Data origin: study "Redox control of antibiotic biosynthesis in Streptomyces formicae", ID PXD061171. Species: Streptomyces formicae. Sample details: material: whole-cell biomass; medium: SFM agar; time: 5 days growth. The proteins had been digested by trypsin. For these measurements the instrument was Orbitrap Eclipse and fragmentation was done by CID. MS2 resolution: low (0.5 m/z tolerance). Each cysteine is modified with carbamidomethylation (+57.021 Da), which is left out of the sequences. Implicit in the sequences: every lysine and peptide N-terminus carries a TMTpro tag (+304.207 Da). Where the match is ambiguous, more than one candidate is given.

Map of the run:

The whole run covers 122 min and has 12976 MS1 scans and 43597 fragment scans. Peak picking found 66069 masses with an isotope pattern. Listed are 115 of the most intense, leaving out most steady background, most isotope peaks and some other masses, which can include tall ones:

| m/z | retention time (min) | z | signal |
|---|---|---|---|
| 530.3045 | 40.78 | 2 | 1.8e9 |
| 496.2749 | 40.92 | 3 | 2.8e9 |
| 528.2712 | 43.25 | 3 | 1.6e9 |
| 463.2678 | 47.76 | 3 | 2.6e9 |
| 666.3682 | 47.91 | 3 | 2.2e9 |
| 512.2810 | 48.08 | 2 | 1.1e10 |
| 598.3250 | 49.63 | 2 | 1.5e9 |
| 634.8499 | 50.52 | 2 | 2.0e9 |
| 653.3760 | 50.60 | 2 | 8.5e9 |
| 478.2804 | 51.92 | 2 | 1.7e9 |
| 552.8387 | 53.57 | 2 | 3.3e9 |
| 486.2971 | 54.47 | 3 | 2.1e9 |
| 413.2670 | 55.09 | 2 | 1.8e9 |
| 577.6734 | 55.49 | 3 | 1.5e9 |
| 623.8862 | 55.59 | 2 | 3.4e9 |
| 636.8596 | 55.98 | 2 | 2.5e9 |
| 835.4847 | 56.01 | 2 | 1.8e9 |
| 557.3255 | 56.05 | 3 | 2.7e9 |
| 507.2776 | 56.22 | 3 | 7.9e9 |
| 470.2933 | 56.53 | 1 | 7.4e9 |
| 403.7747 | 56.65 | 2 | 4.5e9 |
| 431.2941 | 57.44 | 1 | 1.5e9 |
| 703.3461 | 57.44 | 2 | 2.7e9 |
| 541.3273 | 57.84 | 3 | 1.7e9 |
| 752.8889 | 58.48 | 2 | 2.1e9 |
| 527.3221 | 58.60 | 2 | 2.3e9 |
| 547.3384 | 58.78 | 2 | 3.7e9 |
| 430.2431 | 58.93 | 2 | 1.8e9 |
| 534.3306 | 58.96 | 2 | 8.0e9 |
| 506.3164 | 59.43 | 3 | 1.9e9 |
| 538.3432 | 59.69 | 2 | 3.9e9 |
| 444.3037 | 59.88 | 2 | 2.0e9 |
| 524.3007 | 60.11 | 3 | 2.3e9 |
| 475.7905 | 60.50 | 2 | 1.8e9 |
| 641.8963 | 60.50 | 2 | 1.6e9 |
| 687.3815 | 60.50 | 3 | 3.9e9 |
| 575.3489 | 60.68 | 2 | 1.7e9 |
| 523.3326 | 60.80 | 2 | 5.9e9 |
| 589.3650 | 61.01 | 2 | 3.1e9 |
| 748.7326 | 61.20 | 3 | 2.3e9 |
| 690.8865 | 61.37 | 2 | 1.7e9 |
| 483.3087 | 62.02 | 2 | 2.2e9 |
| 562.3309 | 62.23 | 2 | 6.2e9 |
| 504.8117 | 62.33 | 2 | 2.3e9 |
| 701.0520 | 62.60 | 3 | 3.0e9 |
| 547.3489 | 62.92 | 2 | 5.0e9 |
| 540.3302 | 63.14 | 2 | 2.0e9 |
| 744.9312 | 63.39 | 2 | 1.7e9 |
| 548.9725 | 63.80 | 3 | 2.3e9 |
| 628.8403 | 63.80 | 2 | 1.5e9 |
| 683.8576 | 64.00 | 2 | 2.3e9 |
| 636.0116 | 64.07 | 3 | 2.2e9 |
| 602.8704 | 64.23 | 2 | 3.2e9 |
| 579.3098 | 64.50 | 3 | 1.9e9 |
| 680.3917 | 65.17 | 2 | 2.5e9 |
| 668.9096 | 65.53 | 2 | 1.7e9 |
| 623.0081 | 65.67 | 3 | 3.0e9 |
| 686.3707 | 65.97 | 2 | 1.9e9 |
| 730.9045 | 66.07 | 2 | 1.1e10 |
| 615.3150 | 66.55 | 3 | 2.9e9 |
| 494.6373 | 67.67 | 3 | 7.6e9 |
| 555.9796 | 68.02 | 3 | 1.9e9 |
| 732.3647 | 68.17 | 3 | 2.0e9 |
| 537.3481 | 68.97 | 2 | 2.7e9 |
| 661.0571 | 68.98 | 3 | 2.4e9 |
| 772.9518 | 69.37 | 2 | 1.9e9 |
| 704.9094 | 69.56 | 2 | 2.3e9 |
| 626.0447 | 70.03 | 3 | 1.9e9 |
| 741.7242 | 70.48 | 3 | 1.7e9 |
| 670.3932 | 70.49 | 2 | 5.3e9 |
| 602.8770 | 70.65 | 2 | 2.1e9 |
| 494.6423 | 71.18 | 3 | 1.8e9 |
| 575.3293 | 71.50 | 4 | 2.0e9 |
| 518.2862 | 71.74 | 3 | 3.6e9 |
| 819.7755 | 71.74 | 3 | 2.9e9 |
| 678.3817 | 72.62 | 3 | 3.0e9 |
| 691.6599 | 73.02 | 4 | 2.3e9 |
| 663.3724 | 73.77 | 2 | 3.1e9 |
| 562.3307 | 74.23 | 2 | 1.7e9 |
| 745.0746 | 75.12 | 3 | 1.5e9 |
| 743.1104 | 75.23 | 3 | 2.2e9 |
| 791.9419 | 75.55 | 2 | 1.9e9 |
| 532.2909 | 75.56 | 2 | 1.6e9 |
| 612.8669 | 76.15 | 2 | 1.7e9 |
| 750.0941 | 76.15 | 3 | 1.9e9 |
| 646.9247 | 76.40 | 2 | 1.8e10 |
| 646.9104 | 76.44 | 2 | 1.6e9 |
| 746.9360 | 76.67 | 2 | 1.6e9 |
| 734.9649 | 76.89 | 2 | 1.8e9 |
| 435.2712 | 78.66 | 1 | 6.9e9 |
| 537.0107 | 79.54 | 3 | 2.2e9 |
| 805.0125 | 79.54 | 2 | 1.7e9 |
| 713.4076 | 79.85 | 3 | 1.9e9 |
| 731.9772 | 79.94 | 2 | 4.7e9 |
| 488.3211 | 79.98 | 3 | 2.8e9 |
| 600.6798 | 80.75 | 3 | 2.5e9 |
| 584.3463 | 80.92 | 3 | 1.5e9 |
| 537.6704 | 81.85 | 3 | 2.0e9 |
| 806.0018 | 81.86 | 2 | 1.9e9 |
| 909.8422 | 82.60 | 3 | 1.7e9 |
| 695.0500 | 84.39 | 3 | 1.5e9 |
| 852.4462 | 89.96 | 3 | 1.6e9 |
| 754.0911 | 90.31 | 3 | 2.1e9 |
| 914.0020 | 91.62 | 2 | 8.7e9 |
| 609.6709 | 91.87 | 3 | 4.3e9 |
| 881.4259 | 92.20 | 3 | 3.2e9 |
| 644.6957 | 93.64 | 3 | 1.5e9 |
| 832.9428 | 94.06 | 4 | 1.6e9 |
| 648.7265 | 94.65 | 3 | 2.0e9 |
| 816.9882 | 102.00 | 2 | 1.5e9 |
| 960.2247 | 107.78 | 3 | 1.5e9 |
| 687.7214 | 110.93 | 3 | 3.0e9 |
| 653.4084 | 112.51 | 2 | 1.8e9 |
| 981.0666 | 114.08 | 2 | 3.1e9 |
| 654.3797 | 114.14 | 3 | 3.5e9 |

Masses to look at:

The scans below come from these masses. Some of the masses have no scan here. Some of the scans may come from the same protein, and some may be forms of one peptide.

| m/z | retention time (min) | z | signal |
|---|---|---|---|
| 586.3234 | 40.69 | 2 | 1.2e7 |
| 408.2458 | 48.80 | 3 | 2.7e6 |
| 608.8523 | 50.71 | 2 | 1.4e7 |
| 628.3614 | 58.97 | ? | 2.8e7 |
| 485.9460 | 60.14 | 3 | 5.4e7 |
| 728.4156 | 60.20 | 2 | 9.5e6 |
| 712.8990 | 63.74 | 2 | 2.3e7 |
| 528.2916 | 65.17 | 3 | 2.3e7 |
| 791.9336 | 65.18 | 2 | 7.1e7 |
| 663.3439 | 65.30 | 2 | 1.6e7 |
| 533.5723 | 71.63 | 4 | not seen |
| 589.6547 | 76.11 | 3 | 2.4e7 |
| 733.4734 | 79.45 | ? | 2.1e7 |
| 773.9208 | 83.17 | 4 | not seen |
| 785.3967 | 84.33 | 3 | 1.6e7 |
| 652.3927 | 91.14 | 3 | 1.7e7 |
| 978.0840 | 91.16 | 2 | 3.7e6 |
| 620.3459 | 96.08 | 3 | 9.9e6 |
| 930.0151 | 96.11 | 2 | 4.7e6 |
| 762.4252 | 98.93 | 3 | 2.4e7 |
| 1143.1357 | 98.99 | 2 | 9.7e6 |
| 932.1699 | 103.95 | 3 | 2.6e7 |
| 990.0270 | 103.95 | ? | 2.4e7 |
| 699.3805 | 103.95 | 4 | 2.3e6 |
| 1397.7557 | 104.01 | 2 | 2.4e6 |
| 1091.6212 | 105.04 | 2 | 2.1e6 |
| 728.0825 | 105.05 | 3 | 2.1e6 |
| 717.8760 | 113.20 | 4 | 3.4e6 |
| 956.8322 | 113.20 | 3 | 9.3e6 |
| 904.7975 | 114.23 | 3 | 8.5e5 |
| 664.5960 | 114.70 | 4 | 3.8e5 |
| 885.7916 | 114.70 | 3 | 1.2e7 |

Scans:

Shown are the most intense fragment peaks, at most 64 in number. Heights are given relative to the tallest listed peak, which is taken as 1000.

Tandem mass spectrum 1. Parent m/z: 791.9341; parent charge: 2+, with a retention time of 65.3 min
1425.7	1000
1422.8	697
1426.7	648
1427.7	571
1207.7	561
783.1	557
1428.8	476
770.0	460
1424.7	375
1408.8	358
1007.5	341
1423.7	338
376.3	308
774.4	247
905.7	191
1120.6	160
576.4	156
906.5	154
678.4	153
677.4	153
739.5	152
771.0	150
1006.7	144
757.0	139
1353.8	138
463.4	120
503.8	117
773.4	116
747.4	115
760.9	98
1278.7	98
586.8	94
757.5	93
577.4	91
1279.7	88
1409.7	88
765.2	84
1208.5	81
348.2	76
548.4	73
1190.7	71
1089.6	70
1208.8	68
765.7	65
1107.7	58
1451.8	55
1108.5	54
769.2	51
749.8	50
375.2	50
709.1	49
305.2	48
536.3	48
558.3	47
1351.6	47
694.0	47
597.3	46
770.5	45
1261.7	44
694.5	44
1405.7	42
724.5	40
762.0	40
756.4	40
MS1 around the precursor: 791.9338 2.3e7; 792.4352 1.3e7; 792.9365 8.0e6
Explained peaks: 375.2 is y3 | 678.4 is y6 | 906.5 is y8 | 1007.5 is y9 | 1120.6 is y10 | 1207.7 is y11 | 376.3 is b1 | 463.4 is b2 | 576.4 is b3 | 677.4 is b4 | 905.7 is b6 | 1006.7 is b7 | 1107.7 is b8 | 1408.8 is b11 | 773.4 is y7-H2O | 558.3 is b3-H2O | 1089.6 is b8-H2O | 1261.7 is b10-H2O | 348.2 is a1 | 548.4 is a3 | 774.4 is y7-NH3 or b5-H2O | 783.1 is precursor-H2O^2+ | 1208.5 is y11 isotope | 1409.7 is b11 isotope
What it could be:
* ASLTDLTTTAER (near certain)

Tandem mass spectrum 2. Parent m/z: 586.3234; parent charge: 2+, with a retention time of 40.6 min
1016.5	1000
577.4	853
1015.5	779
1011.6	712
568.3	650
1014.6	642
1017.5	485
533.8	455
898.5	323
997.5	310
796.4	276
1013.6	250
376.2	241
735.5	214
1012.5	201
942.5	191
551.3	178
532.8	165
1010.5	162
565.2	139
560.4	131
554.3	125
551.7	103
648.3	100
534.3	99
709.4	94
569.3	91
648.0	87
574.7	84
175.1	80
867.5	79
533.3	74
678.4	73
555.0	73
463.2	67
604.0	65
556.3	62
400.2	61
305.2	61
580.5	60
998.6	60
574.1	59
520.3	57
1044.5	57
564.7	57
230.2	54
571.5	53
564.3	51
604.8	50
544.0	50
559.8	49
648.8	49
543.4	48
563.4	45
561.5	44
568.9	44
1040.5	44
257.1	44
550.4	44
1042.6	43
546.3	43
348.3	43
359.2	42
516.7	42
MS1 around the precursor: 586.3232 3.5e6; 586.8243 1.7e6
Explained peaks: 175.1 is y1 | 709.4 is y7 | 796.4 is y8 | 376.2 is b1 | 463.2 is b2 | 520.3 is b3 | 678.4 is b5 | 735.5 is b6 | 898.5 is b7 | 997.5 is b8 | 257.1 is y2-NH3 | 564.3 is y5-NH3 | 348.3 is a1 | 577.4 is precursor-H2O^2+ | 998.6 is b8 isotope
What it could be:
* ASGASGYVR (near certain)

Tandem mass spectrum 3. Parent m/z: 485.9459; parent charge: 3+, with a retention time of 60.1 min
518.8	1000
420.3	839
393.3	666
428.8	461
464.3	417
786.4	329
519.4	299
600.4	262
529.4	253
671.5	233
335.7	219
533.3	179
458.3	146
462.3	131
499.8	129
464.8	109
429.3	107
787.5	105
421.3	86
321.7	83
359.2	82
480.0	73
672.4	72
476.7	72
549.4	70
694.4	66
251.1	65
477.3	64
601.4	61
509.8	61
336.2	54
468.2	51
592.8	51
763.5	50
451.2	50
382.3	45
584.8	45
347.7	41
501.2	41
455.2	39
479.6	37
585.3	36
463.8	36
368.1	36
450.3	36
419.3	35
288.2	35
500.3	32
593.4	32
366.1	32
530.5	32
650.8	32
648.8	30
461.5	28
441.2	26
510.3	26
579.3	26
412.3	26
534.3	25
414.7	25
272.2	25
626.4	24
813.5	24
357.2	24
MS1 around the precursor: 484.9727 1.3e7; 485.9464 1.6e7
Explained peaks: 288.2 is y2 | 359.2 is y3 | 458.3 is y4 | 529.4 is y5 | 600.4 is y6 | 671.5 is y7 | 786.4 is y8 | 462.3 is y9^2+ | 518.8 is y10^2+ | 420.3 is b1 | 533.3 is b2 | 335.7 is b3^2+ | 393.3 is b4^2+ | 428.8 is b5^2+ | 464.3 is b6^2+ | 499.8 is b7^2+ | 549.4 is b8^2+ | 421.3 is b1 isotope | 530.5 is y5 isotope | 534.3 is b2 isotope | 601.4 is y6 isotope | 672.4 is y7 isotope | 787.5 is y8 isotope
What it could be:
* DLHDAAAVALR (near certain)

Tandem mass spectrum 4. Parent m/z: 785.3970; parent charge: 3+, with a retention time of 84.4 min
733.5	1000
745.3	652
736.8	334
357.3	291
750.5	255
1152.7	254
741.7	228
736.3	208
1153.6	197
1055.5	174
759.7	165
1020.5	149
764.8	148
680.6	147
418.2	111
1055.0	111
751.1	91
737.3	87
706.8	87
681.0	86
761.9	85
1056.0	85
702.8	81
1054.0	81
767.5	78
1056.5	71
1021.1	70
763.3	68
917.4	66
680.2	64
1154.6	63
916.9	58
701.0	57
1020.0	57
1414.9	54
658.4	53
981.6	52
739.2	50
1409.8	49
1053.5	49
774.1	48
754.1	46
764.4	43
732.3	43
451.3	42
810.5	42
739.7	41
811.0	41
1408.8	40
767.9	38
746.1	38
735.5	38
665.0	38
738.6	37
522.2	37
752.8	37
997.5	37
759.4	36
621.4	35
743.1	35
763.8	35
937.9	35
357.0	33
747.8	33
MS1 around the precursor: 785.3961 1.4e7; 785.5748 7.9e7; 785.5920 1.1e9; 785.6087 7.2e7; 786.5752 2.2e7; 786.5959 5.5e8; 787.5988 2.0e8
Explained peaks: nothing assigned
What it could be: unidentified

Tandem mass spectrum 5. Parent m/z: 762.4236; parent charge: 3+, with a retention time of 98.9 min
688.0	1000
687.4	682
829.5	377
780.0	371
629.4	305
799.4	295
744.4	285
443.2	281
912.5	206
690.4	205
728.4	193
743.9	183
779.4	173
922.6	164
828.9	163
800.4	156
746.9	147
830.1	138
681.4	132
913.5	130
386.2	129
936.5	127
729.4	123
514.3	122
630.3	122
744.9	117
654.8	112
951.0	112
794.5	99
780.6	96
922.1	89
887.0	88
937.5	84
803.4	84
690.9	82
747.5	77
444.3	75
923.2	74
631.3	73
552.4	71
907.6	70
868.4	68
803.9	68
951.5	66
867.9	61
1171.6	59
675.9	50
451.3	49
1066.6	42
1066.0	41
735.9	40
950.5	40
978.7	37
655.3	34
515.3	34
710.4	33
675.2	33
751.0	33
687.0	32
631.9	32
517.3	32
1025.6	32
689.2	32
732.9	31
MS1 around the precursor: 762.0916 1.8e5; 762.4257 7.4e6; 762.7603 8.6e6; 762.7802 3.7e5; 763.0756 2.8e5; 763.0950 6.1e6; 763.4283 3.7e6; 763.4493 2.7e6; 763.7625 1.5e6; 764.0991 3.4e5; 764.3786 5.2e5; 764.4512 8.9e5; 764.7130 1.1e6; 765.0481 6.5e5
Explained peaks: 386.2 is y3 | 443.2 is y4 | 514.3 is y5 | 629.4 is y6 | 728.4 is y7 | 799.4 is y8 | 912.5 is y9 | 1025.6 is y10 | 732.9 is y14^2+ | 936.5 is b6 | 687.4 is b10^2+ | 743.9 is b11^2+ | 779.4 is b12^2+ | 828.9 is b13^2+ | 922.1 is b15^2+ | 950.5 is b16^2+ | 710.4 is y7-H2O | 444.3 is y4 isotope | 515.3 is y5 isotope | 630.3 is y6 isotope | 800.4 is y8 isotope | 913.5 is y9 isotope | 937.5 is b6 isotope
What it could be:
* IAFANDPLNLIAVDAGPNR (near certain)

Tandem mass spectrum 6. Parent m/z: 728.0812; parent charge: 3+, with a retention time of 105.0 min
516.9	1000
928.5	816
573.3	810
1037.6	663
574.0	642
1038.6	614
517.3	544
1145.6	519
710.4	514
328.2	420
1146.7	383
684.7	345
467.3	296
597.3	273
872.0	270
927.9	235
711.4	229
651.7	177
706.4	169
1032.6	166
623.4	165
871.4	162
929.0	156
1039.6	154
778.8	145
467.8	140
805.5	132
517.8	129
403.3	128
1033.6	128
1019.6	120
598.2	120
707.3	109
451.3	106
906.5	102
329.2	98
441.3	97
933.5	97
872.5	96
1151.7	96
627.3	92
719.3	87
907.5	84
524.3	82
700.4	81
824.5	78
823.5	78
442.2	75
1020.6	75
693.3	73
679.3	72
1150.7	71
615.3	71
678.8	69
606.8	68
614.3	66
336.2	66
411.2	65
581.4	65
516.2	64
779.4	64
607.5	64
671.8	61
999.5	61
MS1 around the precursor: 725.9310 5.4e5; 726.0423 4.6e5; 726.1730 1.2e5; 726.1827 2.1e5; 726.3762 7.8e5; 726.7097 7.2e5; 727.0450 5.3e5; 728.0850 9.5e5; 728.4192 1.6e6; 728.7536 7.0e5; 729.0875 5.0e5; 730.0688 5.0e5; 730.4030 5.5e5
Explained peaks: 328.2 is y3 | 441.3 is y4 | 627.3 is y6 | 1037.6 is y10 | 1150.7 is y11 | 706.4 is b4 | 805.5 is b5 | 933.5 is b6 | 1032.6 is b7 | 516.9 is b7^2+ | 1145.6 is b8 | 573.3 is b8^2+ | 871.4 is b14^2+ | 928.5 is b15^2+ | 1019.6 is y10-H2O | 1020.6 is y10-H2O isotope | 1033.6 is b7 isotope | 1146.7 is b8 isotope
What it could be:
* TGDQVQVIPAELGELPVL (very likely)

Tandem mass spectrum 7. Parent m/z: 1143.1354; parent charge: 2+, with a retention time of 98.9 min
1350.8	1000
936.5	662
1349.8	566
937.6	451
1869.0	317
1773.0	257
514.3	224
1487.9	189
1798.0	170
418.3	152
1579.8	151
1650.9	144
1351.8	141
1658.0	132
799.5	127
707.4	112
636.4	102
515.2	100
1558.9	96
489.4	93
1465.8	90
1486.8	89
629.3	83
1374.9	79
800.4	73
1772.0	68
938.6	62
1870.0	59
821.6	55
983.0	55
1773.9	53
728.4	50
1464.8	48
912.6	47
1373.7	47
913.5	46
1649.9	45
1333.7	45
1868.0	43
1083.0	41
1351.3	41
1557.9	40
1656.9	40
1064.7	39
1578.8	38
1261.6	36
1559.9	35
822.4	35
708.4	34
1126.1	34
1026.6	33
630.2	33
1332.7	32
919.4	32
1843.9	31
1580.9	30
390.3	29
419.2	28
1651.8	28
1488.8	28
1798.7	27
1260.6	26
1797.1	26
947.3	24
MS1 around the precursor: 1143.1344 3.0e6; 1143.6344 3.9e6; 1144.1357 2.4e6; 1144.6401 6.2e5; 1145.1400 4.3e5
The same neutral mass as scan 5, at another charge and at about the same time. Recurring here: scan 5's b6, y5, y6, y7, y8 and y9.
Explained peaks: 514.3 is y5 | 629.3 is y6 | 728.4 is y7 | 799.5 is y8 | 912.6 is y9 | 1349.8 is y13 | 1464.8 is y14 | 1578.8 is y15 | 1649.9 is y16 | 1797.1 is y17 | 1868.0 is y18 | 418.3 is b1 | 489.4 is b2 | 636.4 is b3 | 707.4 is b4 | 821.6 is b5 | 936.5 is b6 | 1260.6 is b9 | 1373.7 is b10 | 1486.8 is b11 | 1557.9 is b12 | 1656.9 is b13 | 1772.0 is b14 | 1332.7 is y13-NH3 | 919.4 is b6-NH3 | 390.3 is a1 | 419.2 is b1 isotope | 515.2 is y5 isotope | 630.2 is y6 isotope | 708.4 is b4 isotope | 800.4 is y8 isotope | 937.6 is b6 isotope
What it could be:
* IAFANDPLNLIAVDAGPNR (near certain)

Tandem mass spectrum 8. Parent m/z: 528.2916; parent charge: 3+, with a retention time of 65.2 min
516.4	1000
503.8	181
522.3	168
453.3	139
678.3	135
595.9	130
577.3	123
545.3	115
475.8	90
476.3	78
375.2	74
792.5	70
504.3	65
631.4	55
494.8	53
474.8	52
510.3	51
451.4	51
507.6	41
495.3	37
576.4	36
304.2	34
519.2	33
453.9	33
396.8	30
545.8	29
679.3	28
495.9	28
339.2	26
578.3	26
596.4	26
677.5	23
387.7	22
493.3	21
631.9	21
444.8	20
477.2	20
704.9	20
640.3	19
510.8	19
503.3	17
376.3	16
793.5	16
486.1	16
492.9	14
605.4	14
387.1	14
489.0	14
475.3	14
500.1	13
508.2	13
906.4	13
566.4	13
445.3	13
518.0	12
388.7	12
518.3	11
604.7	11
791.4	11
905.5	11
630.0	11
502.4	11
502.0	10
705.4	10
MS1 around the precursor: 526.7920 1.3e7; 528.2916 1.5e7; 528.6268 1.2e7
The same neutral mass as scan 1, at another charge and at about the same time. Recurring here: that scan's b3, b4, y3 and y6.
Explained peaks: 304.2 is y2 | 375.2 is y3 | 476.3 is y4 | 577.3 is y5 | 678.3 is y6 | 576.4 is b3 | 677.5 is b4 | 792.5 is b5 | 453.3 is b6^2+ | 503.8 is b7^2+ | 545.3 is b8-H2O^2+ | 631.4 is b10-H2O^2+ | 595.9 is b9-H2O^2+ or y11-NH3^2+ | 522.3 is precursor-H2O^3+ | 477.2 is y4 isotope | 578.3 is y5 isotope | 679.3 is y6 isotope | 793.5 is b5 isotope
What it could be:
* ASLTDLTTTAER (near certain)

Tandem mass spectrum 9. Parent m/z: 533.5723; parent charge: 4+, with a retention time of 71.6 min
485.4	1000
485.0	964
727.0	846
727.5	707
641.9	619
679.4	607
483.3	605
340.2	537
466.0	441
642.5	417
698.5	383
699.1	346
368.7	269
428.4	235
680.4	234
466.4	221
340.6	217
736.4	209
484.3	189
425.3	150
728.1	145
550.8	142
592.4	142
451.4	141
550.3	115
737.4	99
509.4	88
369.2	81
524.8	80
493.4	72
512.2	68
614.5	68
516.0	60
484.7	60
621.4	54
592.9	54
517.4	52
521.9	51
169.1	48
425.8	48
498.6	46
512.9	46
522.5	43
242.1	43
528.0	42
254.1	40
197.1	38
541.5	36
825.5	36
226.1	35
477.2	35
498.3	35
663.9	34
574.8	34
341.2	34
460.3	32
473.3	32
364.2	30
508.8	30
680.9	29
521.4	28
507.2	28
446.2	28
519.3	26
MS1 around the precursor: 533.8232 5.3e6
Explained peaks: 483.3 is y4 | 679.4 is y6 | 340.2 is y6^2+ | 736.4 is y7 | 368.7 is y7^2+ | 425.3 is y8^2+ | 592.4 is b8^2+ | 641.9 is b9^2+ | 698.5 is b10^2+ | 727.0 is b11^2+ | 254.1 is y2-H2O | 484.3 is y4 isotope | 680.4 is y6 isotope | 737.4 is y7 isotope
What it could be:
* ERPQVAVVVLGPVPNPR (very likely)

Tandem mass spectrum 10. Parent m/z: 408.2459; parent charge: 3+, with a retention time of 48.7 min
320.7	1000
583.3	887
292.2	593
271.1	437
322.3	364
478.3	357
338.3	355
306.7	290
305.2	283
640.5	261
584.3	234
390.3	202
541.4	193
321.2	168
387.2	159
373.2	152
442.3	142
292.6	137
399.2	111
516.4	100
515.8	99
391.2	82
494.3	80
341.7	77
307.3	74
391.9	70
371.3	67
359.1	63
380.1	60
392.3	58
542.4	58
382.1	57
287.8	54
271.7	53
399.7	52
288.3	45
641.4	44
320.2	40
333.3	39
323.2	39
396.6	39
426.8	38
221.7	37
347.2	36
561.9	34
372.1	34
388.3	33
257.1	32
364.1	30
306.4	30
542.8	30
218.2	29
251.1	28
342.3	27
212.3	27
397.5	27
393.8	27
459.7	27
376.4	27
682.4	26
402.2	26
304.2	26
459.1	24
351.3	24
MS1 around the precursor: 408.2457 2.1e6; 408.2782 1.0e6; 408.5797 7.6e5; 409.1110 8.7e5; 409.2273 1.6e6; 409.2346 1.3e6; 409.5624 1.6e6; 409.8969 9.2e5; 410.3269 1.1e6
Explained peaks: 371.3 is y3 | 583.3 is y5 | 292.2 is y5^2+ | 682.4 is y6 | 442.3 is b1 | 541.4 is b2 | 271.1 is b2^2+ | 640.5 is b3 | 320.7 is b3^2+ | 515.8 is b7-H2O^2+ | 542.4 is b2 isotope | 584.3 is y5 isotope | 641.4 is b3 isotope
What it could be:
* HVVPDVPR (likely)

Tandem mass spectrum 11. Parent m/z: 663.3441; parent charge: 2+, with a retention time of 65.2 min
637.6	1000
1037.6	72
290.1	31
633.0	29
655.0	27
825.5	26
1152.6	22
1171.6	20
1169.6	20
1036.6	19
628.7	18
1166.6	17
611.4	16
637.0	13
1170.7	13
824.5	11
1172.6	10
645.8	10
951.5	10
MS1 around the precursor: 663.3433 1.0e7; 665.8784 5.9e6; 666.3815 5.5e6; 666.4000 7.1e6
Explained peaks: 290.1 is y2 | 824.5 is b4 | 1036.6 is b6
What it could be:
* AYWVPDDR (toss-up)

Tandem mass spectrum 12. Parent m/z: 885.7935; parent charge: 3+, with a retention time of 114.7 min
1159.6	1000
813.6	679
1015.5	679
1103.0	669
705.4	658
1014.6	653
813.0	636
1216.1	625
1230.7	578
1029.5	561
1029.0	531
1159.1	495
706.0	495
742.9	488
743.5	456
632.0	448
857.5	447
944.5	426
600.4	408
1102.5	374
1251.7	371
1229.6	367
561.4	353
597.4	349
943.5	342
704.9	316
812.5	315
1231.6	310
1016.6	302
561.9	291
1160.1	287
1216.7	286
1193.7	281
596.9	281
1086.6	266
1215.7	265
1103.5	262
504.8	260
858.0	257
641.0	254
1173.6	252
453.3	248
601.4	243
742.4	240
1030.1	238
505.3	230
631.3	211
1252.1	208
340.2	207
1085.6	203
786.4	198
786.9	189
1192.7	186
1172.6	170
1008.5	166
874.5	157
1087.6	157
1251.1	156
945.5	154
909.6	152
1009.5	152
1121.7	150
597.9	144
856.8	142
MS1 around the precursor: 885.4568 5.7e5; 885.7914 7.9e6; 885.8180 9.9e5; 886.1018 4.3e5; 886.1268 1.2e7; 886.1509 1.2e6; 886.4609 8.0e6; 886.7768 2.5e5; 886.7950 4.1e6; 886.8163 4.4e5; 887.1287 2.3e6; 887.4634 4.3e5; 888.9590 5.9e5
Explained peaks: 340.2 is y3 | 453.3 is y4 | 600.4 is y5 | 943.5 is y8 | 1014.6 is y9 | 1085.6 is y10 | 1172.6 is y11 | 1229.6 is y12 | 909.6 is b6 | 1008.5 is b7 | 1121.7 is b8 | 1192.7 is b9 | 742.4 is b12^2+ | 786.4 is b13^2+ | 856.8 is b15^2+ | 1102.5 is b19^2+ | 1159.1 is b20^2+ | 1251.1 is b22^2+ | 704.9 is b11-H2O^2+ | 812.5 is b14-H2O^2+
What it could be:
* EFAAGEVLASFGSAADEVFLLAH (near certain)

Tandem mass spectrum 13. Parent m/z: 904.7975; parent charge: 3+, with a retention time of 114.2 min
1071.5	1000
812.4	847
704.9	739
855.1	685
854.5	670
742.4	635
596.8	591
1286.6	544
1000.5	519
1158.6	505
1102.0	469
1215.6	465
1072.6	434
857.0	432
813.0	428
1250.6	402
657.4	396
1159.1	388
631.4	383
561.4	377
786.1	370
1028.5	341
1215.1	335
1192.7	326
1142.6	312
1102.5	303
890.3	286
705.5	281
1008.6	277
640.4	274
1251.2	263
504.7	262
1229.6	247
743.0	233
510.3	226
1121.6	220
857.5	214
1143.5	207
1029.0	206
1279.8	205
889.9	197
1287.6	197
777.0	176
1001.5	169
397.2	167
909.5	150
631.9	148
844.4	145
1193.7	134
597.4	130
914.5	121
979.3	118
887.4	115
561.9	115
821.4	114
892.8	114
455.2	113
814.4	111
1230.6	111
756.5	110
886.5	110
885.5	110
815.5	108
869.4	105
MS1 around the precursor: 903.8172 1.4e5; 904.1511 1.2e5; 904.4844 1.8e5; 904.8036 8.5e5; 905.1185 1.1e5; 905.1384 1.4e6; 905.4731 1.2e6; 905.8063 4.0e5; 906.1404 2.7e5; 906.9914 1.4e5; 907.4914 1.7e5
Against scan 12, this peptide measures about 57.01 Da heavier. Shared peaks include that scan's b8, b9, b12^2+, b13^2+, b15^2+, b19^2+, b20^2+ and b22^2+. Moved by the same mass: scan 12's y3 to 397.2 (y4 here), y4 to 510.3 (y5 here), y5 to 657.4 (y6 here), y8 to 1000.5 (y9 here), y9 to 1071.5 (y10 here).
Explained peaks: 397.2 is y4 | 510.3 is y5 | 657.4 is y6 | 756.5 is y7 | 885.5 is y8 | 1000.5 is y9 | 1071.5 is y10 | 1142.6 is y11 | 1229.6 is y12 | 1286.6 is y13 | 909.5 is b6 | 1008.6 is b7 | 1121.6 is b8 | 1192.7 is b9 | 1279.8 is b10 | 742.4 is b12^2+ | 786.1 is b13^2+ | 821.4 is b14^2+ | 857.0 is b15^2+ | 914.5 is b16^2+ | 1028.5 is b18^2+ | 1102.0 is b19^2+ | 1158.6 is b20^2+ | 1215.6 is b21^2+ | 1250.6 is b22^2+ | 777.0 is b13-H2O^2+ | 812.4 is b14-H2O^2+ | 640.4 is b10^2+ or y6-NH3 | 1001.5 is y9 isotope | 1072.6 is y10 isotope | 1143.5 is y11 isotope | 1193.7 is b9 isotope | 1230.6 is y12 isotope | 1287.6 is y13 isotope
What it could be:
* EFAAGEVLASFGSAADEVFLLAHG (near certain)

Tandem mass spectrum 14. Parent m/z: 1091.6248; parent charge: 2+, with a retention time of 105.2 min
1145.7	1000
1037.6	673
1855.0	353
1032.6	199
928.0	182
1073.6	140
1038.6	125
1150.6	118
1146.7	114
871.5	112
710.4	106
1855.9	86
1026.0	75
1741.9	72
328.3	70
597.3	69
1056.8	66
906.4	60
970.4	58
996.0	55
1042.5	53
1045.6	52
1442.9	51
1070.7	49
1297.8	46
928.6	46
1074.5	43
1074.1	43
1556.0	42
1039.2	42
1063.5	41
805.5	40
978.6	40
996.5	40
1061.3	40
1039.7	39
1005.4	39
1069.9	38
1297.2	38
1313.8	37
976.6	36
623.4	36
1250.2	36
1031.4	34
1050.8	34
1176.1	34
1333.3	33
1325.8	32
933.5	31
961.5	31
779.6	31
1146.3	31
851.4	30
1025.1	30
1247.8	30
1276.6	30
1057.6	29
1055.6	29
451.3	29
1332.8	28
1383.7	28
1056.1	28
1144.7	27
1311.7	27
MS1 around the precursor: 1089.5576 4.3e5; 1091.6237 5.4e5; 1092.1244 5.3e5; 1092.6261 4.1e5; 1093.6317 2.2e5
The same neutral mass as scan 6, in a different charge state and at about the same time. The peaks in common include that scan's b5, b6, b7, b8, y3, y10 and y11.
Explained peaks: 328.3 is y3 | 1037.6 is y10 | 1150.6 is y11 | 805.5 is b5 | 933.5 is b6 | 1032.6 is b7 | 1145.7 is b8 | 1313.8 is b10 | 1442.9 is b11 | 1556.0 is b12 | 1741.9 is b14 | 1855.0 is b15 | 851.4 is y8-H2O | 1038.6 is y10 isotope | 1855.9 is b15 isotope
What it could be:
* TGDQVQVIPAELGELPVL (very likely)

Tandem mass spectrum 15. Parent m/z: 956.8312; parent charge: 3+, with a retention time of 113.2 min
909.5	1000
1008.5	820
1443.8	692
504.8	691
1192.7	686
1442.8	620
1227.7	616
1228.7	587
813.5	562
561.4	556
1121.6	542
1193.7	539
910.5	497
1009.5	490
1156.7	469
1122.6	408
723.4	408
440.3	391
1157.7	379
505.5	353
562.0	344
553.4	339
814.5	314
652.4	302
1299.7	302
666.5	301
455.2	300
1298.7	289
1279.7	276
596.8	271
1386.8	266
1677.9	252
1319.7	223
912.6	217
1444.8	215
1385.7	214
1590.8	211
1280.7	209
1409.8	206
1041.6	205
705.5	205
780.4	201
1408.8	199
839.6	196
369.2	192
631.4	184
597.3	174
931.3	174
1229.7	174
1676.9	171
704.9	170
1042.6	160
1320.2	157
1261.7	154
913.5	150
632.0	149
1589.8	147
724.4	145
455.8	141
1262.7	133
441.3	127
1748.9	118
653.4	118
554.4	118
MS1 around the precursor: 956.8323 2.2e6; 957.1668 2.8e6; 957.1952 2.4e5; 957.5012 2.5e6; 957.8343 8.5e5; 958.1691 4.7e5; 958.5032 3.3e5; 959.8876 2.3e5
Against scan 13, the neutral mass is about 156.10 Da heavier. Shared peaks include that scan's b6, b7, b8, b9 and b10. Shifted by that mass: that scan's y4 to 553.4 (y5 here), y5 to 666.5 (y6 here), y6 to 813.5 (y7 here), y7 to 912.6 (y8 here), y8 to 1041.6 (y9 here).
Explained peaks: 369.2 is y3 | 440.3 is y4 | 553.4 is y5 | 666.5 is y6 | 813.5 is y7 | 912.6 is y8 | 1041.6 is y9 | 1156.7 is y10 | 1227.7 is y11 | 1298.7 is y12 | 1385.7 is y13 | 1442.8 is y14 | 1589.8 is y15 | 1676.9 is y16 | 931.3 is y18^2+ | 652.4 is b3 | 723.4 is b4 | 780.4 is b5 | 909.5 is b6 | 1008.5 is b7 | 1121.6 is b8 | 1192.7 is b9 | 1279.7 is b10 | 1319.7 is b23^2+ | 1261.7 is b10-H2O | 1408.8 is b11-H2O | 441.3 is y4 isotope | 554.4 is y5 isotope | 653.4 is b3 isotope | 724.4 is b4 isotope | 814.5 is y7 isotope | 910.5 is b6 isotope | 913.5 is y8 isotope | 1009.5 is b7 isotope | 1042.6 is y9 isotope | 1122.6 is b8 isotope | 1157.7 is y10 isotope | 1193.7 is b9 isotope | 1228.7 is y11 isotope | 1262.7 is b10-H2O isotope | 1280.7 is b10 isotope | 1443.8 is y14 isotope
What it could be:
* EFAAGEVLASFGSAADEVFLLAHGR (near certain)

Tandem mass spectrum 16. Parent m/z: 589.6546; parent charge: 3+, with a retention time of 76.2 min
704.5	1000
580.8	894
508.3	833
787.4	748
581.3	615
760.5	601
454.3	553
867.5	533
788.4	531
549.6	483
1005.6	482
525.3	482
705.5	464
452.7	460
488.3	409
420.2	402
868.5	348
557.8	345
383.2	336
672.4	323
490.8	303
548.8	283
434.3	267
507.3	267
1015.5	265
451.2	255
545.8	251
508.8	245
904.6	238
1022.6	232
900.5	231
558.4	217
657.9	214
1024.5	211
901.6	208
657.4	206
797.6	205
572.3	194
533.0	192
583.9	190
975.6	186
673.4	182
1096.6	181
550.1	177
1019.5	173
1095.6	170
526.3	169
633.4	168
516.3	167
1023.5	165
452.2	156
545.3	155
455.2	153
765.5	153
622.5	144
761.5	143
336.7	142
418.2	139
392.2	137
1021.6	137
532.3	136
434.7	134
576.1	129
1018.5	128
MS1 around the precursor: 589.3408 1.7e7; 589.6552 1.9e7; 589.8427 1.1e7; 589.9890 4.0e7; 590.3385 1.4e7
Explained peaks: 383.2 is y3 | 454.3 is y4 | 525.3 is y5 | 672.4 is y6 | 336.7 is y6^2+ | 787.4 is y7 | 900.5 is y8 | 451.2 is y8^2+ | 532.3 is y9^2+ | 633.4 is b4 | 704.5 is b5 | 867.5 is b6 | 490.8 is b7^2+ | 1095.6 is b8 | 548.8 is b8^2+ | 657.4 is b10^2+ | 507.3 is y5-H2O | 558.4 is b3-H2O | 583.9 is precursor-H2O^3+ | 455.2 is y4 isotope | 526.3 is y5 isotope | 673.4 is y6 isotope | 705.5 is b5 isotope | 868.5 is b6 isotope
What it could be:
* ALSGAYLDFAAAHR (near certain)

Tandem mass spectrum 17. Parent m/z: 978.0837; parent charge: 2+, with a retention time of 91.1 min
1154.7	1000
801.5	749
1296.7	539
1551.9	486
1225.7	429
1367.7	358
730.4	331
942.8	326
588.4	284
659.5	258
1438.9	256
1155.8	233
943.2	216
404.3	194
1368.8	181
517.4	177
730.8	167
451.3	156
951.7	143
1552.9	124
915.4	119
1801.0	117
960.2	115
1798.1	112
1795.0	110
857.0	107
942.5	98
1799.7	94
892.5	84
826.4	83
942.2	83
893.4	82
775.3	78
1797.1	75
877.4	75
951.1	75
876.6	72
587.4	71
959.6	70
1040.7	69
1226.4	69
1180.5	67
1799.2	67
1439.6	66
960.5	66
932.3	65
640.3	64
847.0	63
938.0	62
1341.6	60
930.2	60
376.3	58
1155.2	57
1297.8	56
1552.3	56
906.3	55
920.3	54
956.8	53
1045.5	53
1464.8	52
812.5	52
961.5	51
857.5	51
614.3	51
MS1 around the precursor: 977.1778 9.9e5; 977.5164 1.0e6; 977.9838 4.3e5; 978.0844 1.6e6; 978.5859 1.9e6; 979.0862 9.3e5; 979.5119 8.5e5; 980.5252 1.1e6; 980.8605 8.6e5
Explained peaks: 587.4 is y5 | 915.4 is y9 | 1154.7 is y12 | 1225.7 is y13 | 1296.7 is y14 | 1367.7 is y15 | 1438.9 is y16 | 1551.9 is y17 | 404.3 is b1 | 517.4 is b2 | 588.4 is b3 | 659.5 is b4 | 730.4 is b5 | 801.5 is b6 | 1040.7 is b9 | 1368.8 is b13 | 951.7 is b8-H2O | 376.3 is a1 | 1297.8 is y14 isotope
What it could be:
* VLAAAAPAAGAAELVISR (very likely)

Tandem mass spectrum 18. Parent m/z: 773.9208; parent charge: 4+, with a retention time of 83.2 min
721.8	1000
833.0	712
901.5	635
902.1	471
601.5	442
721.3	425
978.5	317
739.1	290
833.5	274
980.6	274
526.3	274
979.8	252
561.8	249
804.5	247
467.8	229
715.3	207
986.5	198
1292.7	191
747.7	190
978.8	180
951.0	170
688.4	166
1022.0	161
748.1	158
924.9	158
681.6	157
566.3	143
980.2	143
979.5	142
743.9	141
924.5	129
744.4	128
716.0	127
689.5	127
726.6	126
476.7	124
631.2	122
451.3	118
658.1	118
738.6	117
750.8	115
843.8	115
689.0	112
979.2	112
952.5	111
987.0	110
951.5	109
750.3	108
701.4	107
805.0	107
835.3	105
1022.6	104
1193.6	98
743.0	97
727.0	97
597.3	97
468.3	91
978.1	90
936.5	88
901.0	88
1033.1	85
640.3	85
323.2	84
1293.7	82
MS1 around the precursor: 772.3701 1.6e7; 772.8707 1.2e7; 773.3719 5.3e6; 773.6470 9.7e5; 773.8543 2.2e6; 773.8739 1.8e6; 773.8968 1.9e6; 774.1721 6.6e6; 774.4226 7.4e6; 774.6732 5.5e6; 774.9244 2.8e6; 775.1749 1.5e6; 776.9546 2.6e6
Explained peaks: nothing assigned
What it could be: unidentified

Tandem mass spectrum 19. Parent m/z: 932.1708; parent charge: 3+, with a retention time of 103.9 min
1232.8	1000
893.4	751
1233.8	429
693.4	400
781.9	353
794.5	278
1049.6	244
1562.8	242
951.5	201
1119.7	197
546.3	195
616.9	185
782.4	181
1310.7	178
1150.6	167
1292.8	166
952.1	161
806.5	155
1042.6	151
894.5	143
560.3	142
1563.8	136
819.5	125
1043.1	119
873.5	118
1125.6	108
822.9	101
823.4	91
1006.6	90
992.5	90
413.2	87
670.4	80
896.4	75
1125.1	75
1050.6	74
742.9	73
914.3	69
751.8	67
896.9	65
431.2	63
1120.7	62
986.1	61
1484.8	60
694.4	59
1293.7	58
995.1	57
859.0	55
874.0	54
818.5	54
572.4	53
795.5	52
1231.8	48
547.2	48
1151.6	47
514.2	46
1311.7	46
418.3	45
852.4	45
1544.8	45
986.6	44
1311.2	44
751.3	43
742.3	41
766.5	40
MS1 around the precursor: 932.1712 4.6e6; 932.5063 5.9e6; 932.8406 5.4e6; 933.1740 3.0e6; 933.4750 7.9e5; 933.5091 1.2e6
Explained peaks: 431.2 is y3 | 546.3 is y4 | 806.5 is y6 | 893.4 is y7 | 992.5 is y8 | 1049.6 is y9 | 1150.6 is y10 | 1562.8 is y14 | 781.9 is y14^2+ | 418.3 is b1 | 794.5 is b4 | 1006.6 is b6 | 1119.7 is b7 | 1232.8 is b8 | 616.9 is b8^2+ | 822.9 is b12^2+ | 951.5 is b15^2+ | 995.1 is b16^2+ | 1310.7 is b21^2+ | 413.2 is y3-H2O | 1544.8 is y14-H2O | 986.1 is b16-H2O^2+ | 693.4 is y5 or b3 | 873.5 is b13^2+ or b5-H2O | 1042.6 is b17-H2O^2+ or y19-H2O^2+ | 547.2 is y4 isotope | 795.5 is b4 isotope | 894.5 is y7 isotope | 1050.6 is y9 isotope | 1120.7 is b7 isotope | 1151.6 is y10 isotope | 1233.8 is b8 isotope | 1563.8 is y14 isotope
What it could be:
* IQFTPDLLPSDITGVSIFDQQR (near certain)

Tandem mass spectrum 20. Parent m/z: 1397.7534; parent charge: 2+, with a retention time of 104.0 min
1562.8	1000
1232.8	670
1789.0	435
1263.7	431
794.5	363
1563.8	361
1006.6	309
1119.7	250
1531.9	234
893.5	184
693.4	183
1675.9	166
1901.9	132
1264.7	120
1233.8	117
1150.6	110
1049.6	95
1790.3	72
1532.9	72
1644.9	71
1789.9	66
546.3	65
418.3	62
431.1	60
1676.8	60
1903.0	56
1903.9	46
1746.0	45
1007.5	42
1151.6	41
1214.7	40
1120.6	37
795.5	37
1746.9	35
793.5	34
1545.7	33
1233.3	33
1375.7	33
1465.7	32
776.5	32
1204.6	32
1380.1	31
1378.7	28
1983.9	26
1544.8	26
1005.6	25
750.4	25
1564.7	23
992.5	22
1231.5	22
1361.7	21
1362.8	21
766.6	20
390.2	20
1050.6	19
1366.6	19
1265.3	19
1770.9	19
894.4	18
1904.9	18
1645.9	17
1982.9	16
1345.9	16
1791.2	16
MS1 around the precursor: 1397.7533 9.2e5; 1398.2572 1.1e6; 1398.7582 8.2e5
Same neutral mass as scan 19, at another charge and at about the same time. The peaks in common include scan 19's b7, b8, y3, y7, y8, y9, y10 and y14.
Explained peaks: 431.1 is y3 | 893.5 is y7 | 992.5 is y8 | 1049.6 is y9 | 1150.6 is y10 | 1263.7 is y11 | 1378.7 is y12 | 1465.7 is y13 | 1562.8 is y14 | 1675.9 is y15 | 1789.0 is y16 | 418.3 is b1 | 794.5 is b4 | 1006.6 is b6 | 1119.7 is b7 | 1232.8 is b8 | 1531.9 is b11 | 1644.9 is b12 | 1746.0 is b13 | 1901.9 is b15 | 1361.7 is y12-NH3 | 1544.8 is y14-H2O | 1545.7 is y14-NH3 | 1770.9 is y16-H2O | 776.5 is b4-H2O | 1214.7 is b8-H2O | 766.6 is a4 | 1204.6 is a8 | 693.4 is b3 or y5 | 795.5 is b4 isotope | 894.4 is y7 isotope | 1007.5 is b6 isotope | 1050.6 is y9 isotope | 1120.6 is b7 isotope | 1151.6 is y10 isotope | 1264.7 is y11 isotope | 1362.8 is y12-NH3 isotope | 1532.9 is b11 isotope | 1563.8 is y14 isotope | 1645.9 is b12 isotope | 1676.8 is y15 isotope | 1746.9 is b13 isotope | 1789.9 is y16 isotope | 1903.0 is b15 isotope
What it could be:
* IQFTPDLLPSDITGVSIFDQQR (near certain)

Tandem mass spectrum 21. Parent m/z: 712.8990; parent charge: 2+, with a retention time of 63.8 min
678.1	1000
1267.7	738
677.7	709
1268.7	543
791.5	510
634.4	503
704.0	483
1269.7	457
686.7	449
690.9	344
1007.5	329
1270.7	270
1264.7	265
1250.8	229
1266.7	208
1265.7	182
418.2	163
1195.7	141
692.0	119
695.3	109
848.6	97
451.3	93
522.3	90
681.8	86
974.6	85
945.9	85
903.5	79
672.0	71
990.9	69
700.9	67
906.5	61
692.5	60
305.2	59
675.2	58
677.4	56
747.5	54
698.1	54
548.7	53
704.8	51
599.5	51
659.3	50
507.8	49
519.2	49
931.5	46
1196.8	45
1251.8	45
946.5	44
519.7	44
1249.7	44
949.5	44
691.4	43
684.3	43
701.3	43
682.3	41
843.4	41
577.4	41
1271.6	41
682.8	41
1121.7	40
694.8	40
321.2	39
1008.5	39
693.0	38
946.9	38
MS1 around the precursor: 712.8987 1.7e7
Relative to scan 8, the neutral mass is about 158.07 Da lighter. Recurring here: scan 8's y5. Moved by the same mass: scan 8's b3 to 418.2 (b1 here), b5 to 634.4 (b3 here).
Explained peaks: 577.4 is y5 | 791.5 is y7 | 906.5 is y8 | 1007.5 is y9 | 418.2 is b1 | 634.4 is b3 | 747.5 is b4 | 848.6 is b5 | 949.5 is b6 | 1121.7 is b8 | 1250.8 is b9 | 931.5 is b6-H2O | 704.0 is precursor-H2O^2+ | 1008.5 is y9 isotope | 1251.8 is b9 isotope
What it could be:
* LTDLTTTAER (near certain)

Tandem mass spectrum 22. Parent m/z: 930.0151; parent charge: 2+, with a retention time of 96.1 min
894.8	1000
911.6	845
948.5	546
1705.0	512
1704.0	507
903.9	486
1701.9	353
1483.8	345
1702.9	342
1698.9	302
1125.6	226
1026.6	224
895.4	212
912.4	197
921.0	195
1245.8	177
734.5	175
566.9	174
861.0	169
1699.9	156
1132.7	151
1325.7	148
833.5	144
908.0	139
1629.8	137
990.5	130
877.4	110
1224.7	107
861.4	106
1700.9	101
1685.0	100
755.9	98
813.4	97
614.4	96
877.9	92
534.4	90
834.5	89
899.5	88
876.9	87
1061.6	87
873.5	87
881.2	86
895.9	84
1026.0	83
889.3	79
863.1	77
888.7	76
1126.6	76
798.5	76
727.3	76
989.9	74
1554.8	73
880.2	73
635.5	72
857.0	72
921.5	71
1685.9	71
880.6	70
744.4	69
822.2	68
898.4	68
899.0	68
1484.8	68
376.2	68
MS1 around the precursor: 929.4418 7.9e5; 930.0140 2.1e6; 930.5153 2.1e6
Explained peaks: 614.4 is y4 | 727.3 is y5 | 798.5 is y6 | 911.6 is y7 | 1026.6 is y8 | 1125.6 is y9 | 1224.7 is y10 | 1325.7 is y11 | 1483.8 is y13 | 376.2 is b1 | 534.4 is b3 | 635.5 is b4 | 734.5 is b5 | 833.5 is b6 | 948.5 is b7 | 1061.6 is b8 | 1132.7 is b9 | 1245.8 is b10 | 1685.0 is b13 | 921.0 is precursor-H2O^2+ | 834.5 is b6 isotope | 912.4 is y7 isotope | 1126.6 is y9 isotope | 1484.8 is y13 isotope | 1685.9 is b13 isotope
What it could be:
* AGTTVVDLALFYER (near certain)

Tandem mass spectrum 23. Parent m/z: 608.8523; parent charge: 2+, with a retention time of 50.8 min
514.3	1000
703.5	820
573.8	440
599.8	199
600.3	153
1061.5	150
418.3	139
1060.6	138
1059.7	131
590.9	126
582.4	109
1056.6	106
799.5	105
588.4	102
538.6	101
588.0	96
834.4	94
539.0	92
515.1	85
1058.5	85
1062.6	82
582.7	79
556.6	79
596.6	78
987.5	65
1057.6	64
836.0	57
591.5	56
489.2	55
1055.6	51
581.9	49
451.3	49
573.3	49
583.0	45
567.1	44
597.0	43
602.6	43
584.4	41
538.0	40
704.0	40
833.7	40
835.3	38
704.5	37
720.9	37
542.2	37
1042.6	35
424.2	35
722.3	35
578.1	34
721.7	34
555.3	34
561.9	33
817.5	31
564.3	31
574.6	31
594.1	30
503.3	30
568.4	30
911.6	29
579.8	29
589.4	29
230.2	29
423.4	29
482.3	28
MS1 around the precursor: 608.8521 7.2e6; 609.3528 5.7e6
Against scan 7, the neutral mass is about 1068.57 Da lighter. Shared peaks include that scan's b1, y5 and y8. Moved by the same mass: scan 7's b13 to 588.4 (b3 here), b14 to 703.5 (b4 here).
Explained peaks: 514.3 is y5 | 799.5 is y8 | 418.3 is b1 | 588.4 is b3 | 703.5 is b4 | 1042.6 is b8 | 599.8 is precursor-H2O^2+ | 515.1 is y5 isotope | 589.4 is b3 isotope
What it could be:
* IAVDAGPNR (very likely)

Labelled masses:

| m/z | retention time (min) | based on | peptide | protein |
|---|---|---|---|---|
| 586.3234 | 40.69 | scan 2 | ASGASGYVR | Putative two-component system response regulator (A0A291Q9R0) |
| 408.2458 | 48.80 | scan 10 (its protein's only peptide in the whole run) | HVVPDVPR (uncertain) | 3-ketoacyl-CoA thiolase, Acetyl-CoA acetyltransferase (A0A291QCX1), if the peptide is right (rests on one peptide) |
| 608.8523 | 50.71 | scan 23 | IAVDAGPNR | GmrSD restriction endonucleases C-terminal domain-containing protein (A0A291QA12) |
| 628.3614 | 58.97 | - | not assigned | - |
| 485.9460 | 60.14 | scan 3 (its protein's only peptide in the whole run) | DLHDAAAVALR | Uncharacterized protein (A0ABY3WWC8) (rests on one peptide) |
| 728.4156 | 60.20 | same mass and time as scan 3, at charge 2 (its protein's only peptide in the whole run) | DLHDAAAVALR | Uncharacterized protein (A0ABY3WWC8) (rests on one peptide) |
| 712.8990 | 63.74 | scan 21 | LTDLTTTAER | MoxR-like ATPase (A0A291Q658) |
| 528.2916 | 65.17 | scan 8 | ASLTDLTTTAER | MoxR-like ATPase (A0A291Q658) |
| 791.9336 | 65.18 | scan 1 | ASLTDLTTTAER | MoxR-like ATPase (A0A291Q658) |
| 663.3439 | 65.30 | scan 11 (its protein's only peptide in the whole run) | AYWVPDDR (uncertain) | Protein phosphatase 2C domain-containing protein (A0ABY3WZM2), if the peptide is right (rests on one peptide) |
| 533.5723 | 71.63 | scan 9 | ERPQVAVVVLGPVPNPR | Putative two-component system response regulator (A0A291Q9R0) |
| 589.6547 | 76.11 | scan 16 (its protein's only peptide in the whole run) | ALSGAYLDFAAAHR | Transcriptional regulator, TetR family (A0A291Q3Q0) (rests on one peptide) |
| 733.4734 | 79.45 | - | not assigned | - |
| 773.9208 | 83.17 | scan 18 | not assigned | - |
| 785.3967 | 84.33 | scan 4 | not assigned | - |
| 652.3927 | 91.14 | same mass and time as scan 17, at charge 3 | VLAAAAPAAGAAELVISR | Putative two-component system response regulator (A0A291Q9R0) |
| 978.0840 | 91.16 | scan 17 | VLAAAAPAAGAAELVISR | Putative two-component system response regulator (A0A291Q9R0) |
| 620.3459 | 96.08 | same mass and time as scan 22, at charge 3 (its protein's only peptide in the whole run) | AGTTVVDLALFYER | DUF3830 domain-containing protein (A0A291Q8F8) (rests on one peptide) |
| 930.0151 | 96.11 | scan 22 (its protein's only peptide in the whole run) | AGTTVVDLALFYER | DUF3830 domain-containing protein (A0A291Q8F8) (rests on one peptide) |
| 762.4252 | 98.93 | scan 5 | IAFANDPLNLIAVDAGPNR | GmrSD restriction endonucleases C-terminal domain-containing protein (A0A291QA12) |
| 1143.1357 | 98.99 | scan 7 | IAFANDPLNLIAVDAGPNR | GmrSD restriction endonucleases C-terminal domain-containing protein (A0A291QA12) |
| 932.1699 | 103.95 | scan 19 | IQFTPDLLPSDITGVSIFDQQR | MoxR-like ATPase (A0A291Q658) |
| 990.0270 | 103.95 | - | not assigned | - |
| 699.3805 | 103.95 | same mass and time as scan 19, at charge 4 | IQFTPDLLPSDITGVSIFDQQR | MoxR-like ATPase (A0A291Q658) |
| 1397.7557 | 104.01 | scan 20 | IQFTPDLLPSDITGVSIFDQQR | MoxR-like ATPase (A0A291Q658) |
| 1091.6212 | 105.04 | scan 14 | TGDQVQVIPAELGELPVL | cAMP-binding proteins-catabolite gene activator and regulatory subunit of cAMP-dependent protein kinase (A0A291QFU9) |
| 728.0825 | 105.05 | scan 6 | TGDQVQVIPAELGELPVL | cAMP-binding proteins-catabolite gene activator and regulatory subunit of cAMP-dependent protein kinase (A0A291QFU9) |
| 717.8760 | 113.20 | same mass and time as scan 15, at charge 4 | EFAAGEVLASFGSAADEVFLLAHGR | cAMP-binding proteins-catabolite gene activator and regulatory subunit of cAMP-dependent protein kinase (A0A291QFU9) |
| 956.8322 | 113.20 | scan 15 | EFAAGEVLASFGSAADEVFLLAHGR | cAMP-binding proteins-catabolite gene activator and regulatory subunit of cAMP-dependent protein kinase (A0A291QFU9) |
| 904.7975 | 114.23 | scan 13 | EFAAGEVLASFGSAADEVFLLAHG | cAMP-binding proteins-catabolite gene activator and regulatory subunit of cAMP-dependent protein kinase (A0A291QFU9) |
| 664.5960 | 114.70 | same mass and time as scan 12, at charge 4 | EFAAGEVLASFGSAADEVFLLAH | cAMP-binding proteins-catabolite gene activator and regulatory subunit of cAMP-dependent protein kinase (A0A291QFU9) |
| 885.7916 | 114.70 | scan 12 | EFAAGEVLASFGSAADEVFLLAH | cAMP-binding proteins-catabolite gene activator and regulatory subunit of cAMP-dependent protein kinase (A0A291QFU9) |

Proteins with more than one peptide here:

- Scans 1, 8, 19, 20 and 21: 3 peptides of MoxR-like ATPase (KY5_2074, A0A291Q658). These scans cover residues 8-19 and 76-97 of its 339 residues.
- Scans 2, 9 and 17: 3 peptides of Putative two-component system response regulator (KY5_3344c, A0A291Q9R0). These scans cover residues 29-46, 73-89 and 96-104 of its 240 residues.
- Scans 5, 7 and 23: 2 peptides of GmrSD restriction endonucleases C-terminal domain-containing protein (KY5_3305c, A0A291QA12). These scans cover residues 152-170 of its 242 residues.
- Scans 6, 12, 13, 14 and 15: 4 peptides of cAMP-binding proteins-catabolite gene activator and regulatory subunit of cAMP-dependent protein kinase (KY5_5379, A0A291QFU9). These scans cover residues 78-95 and 115-139 of its 468 residues.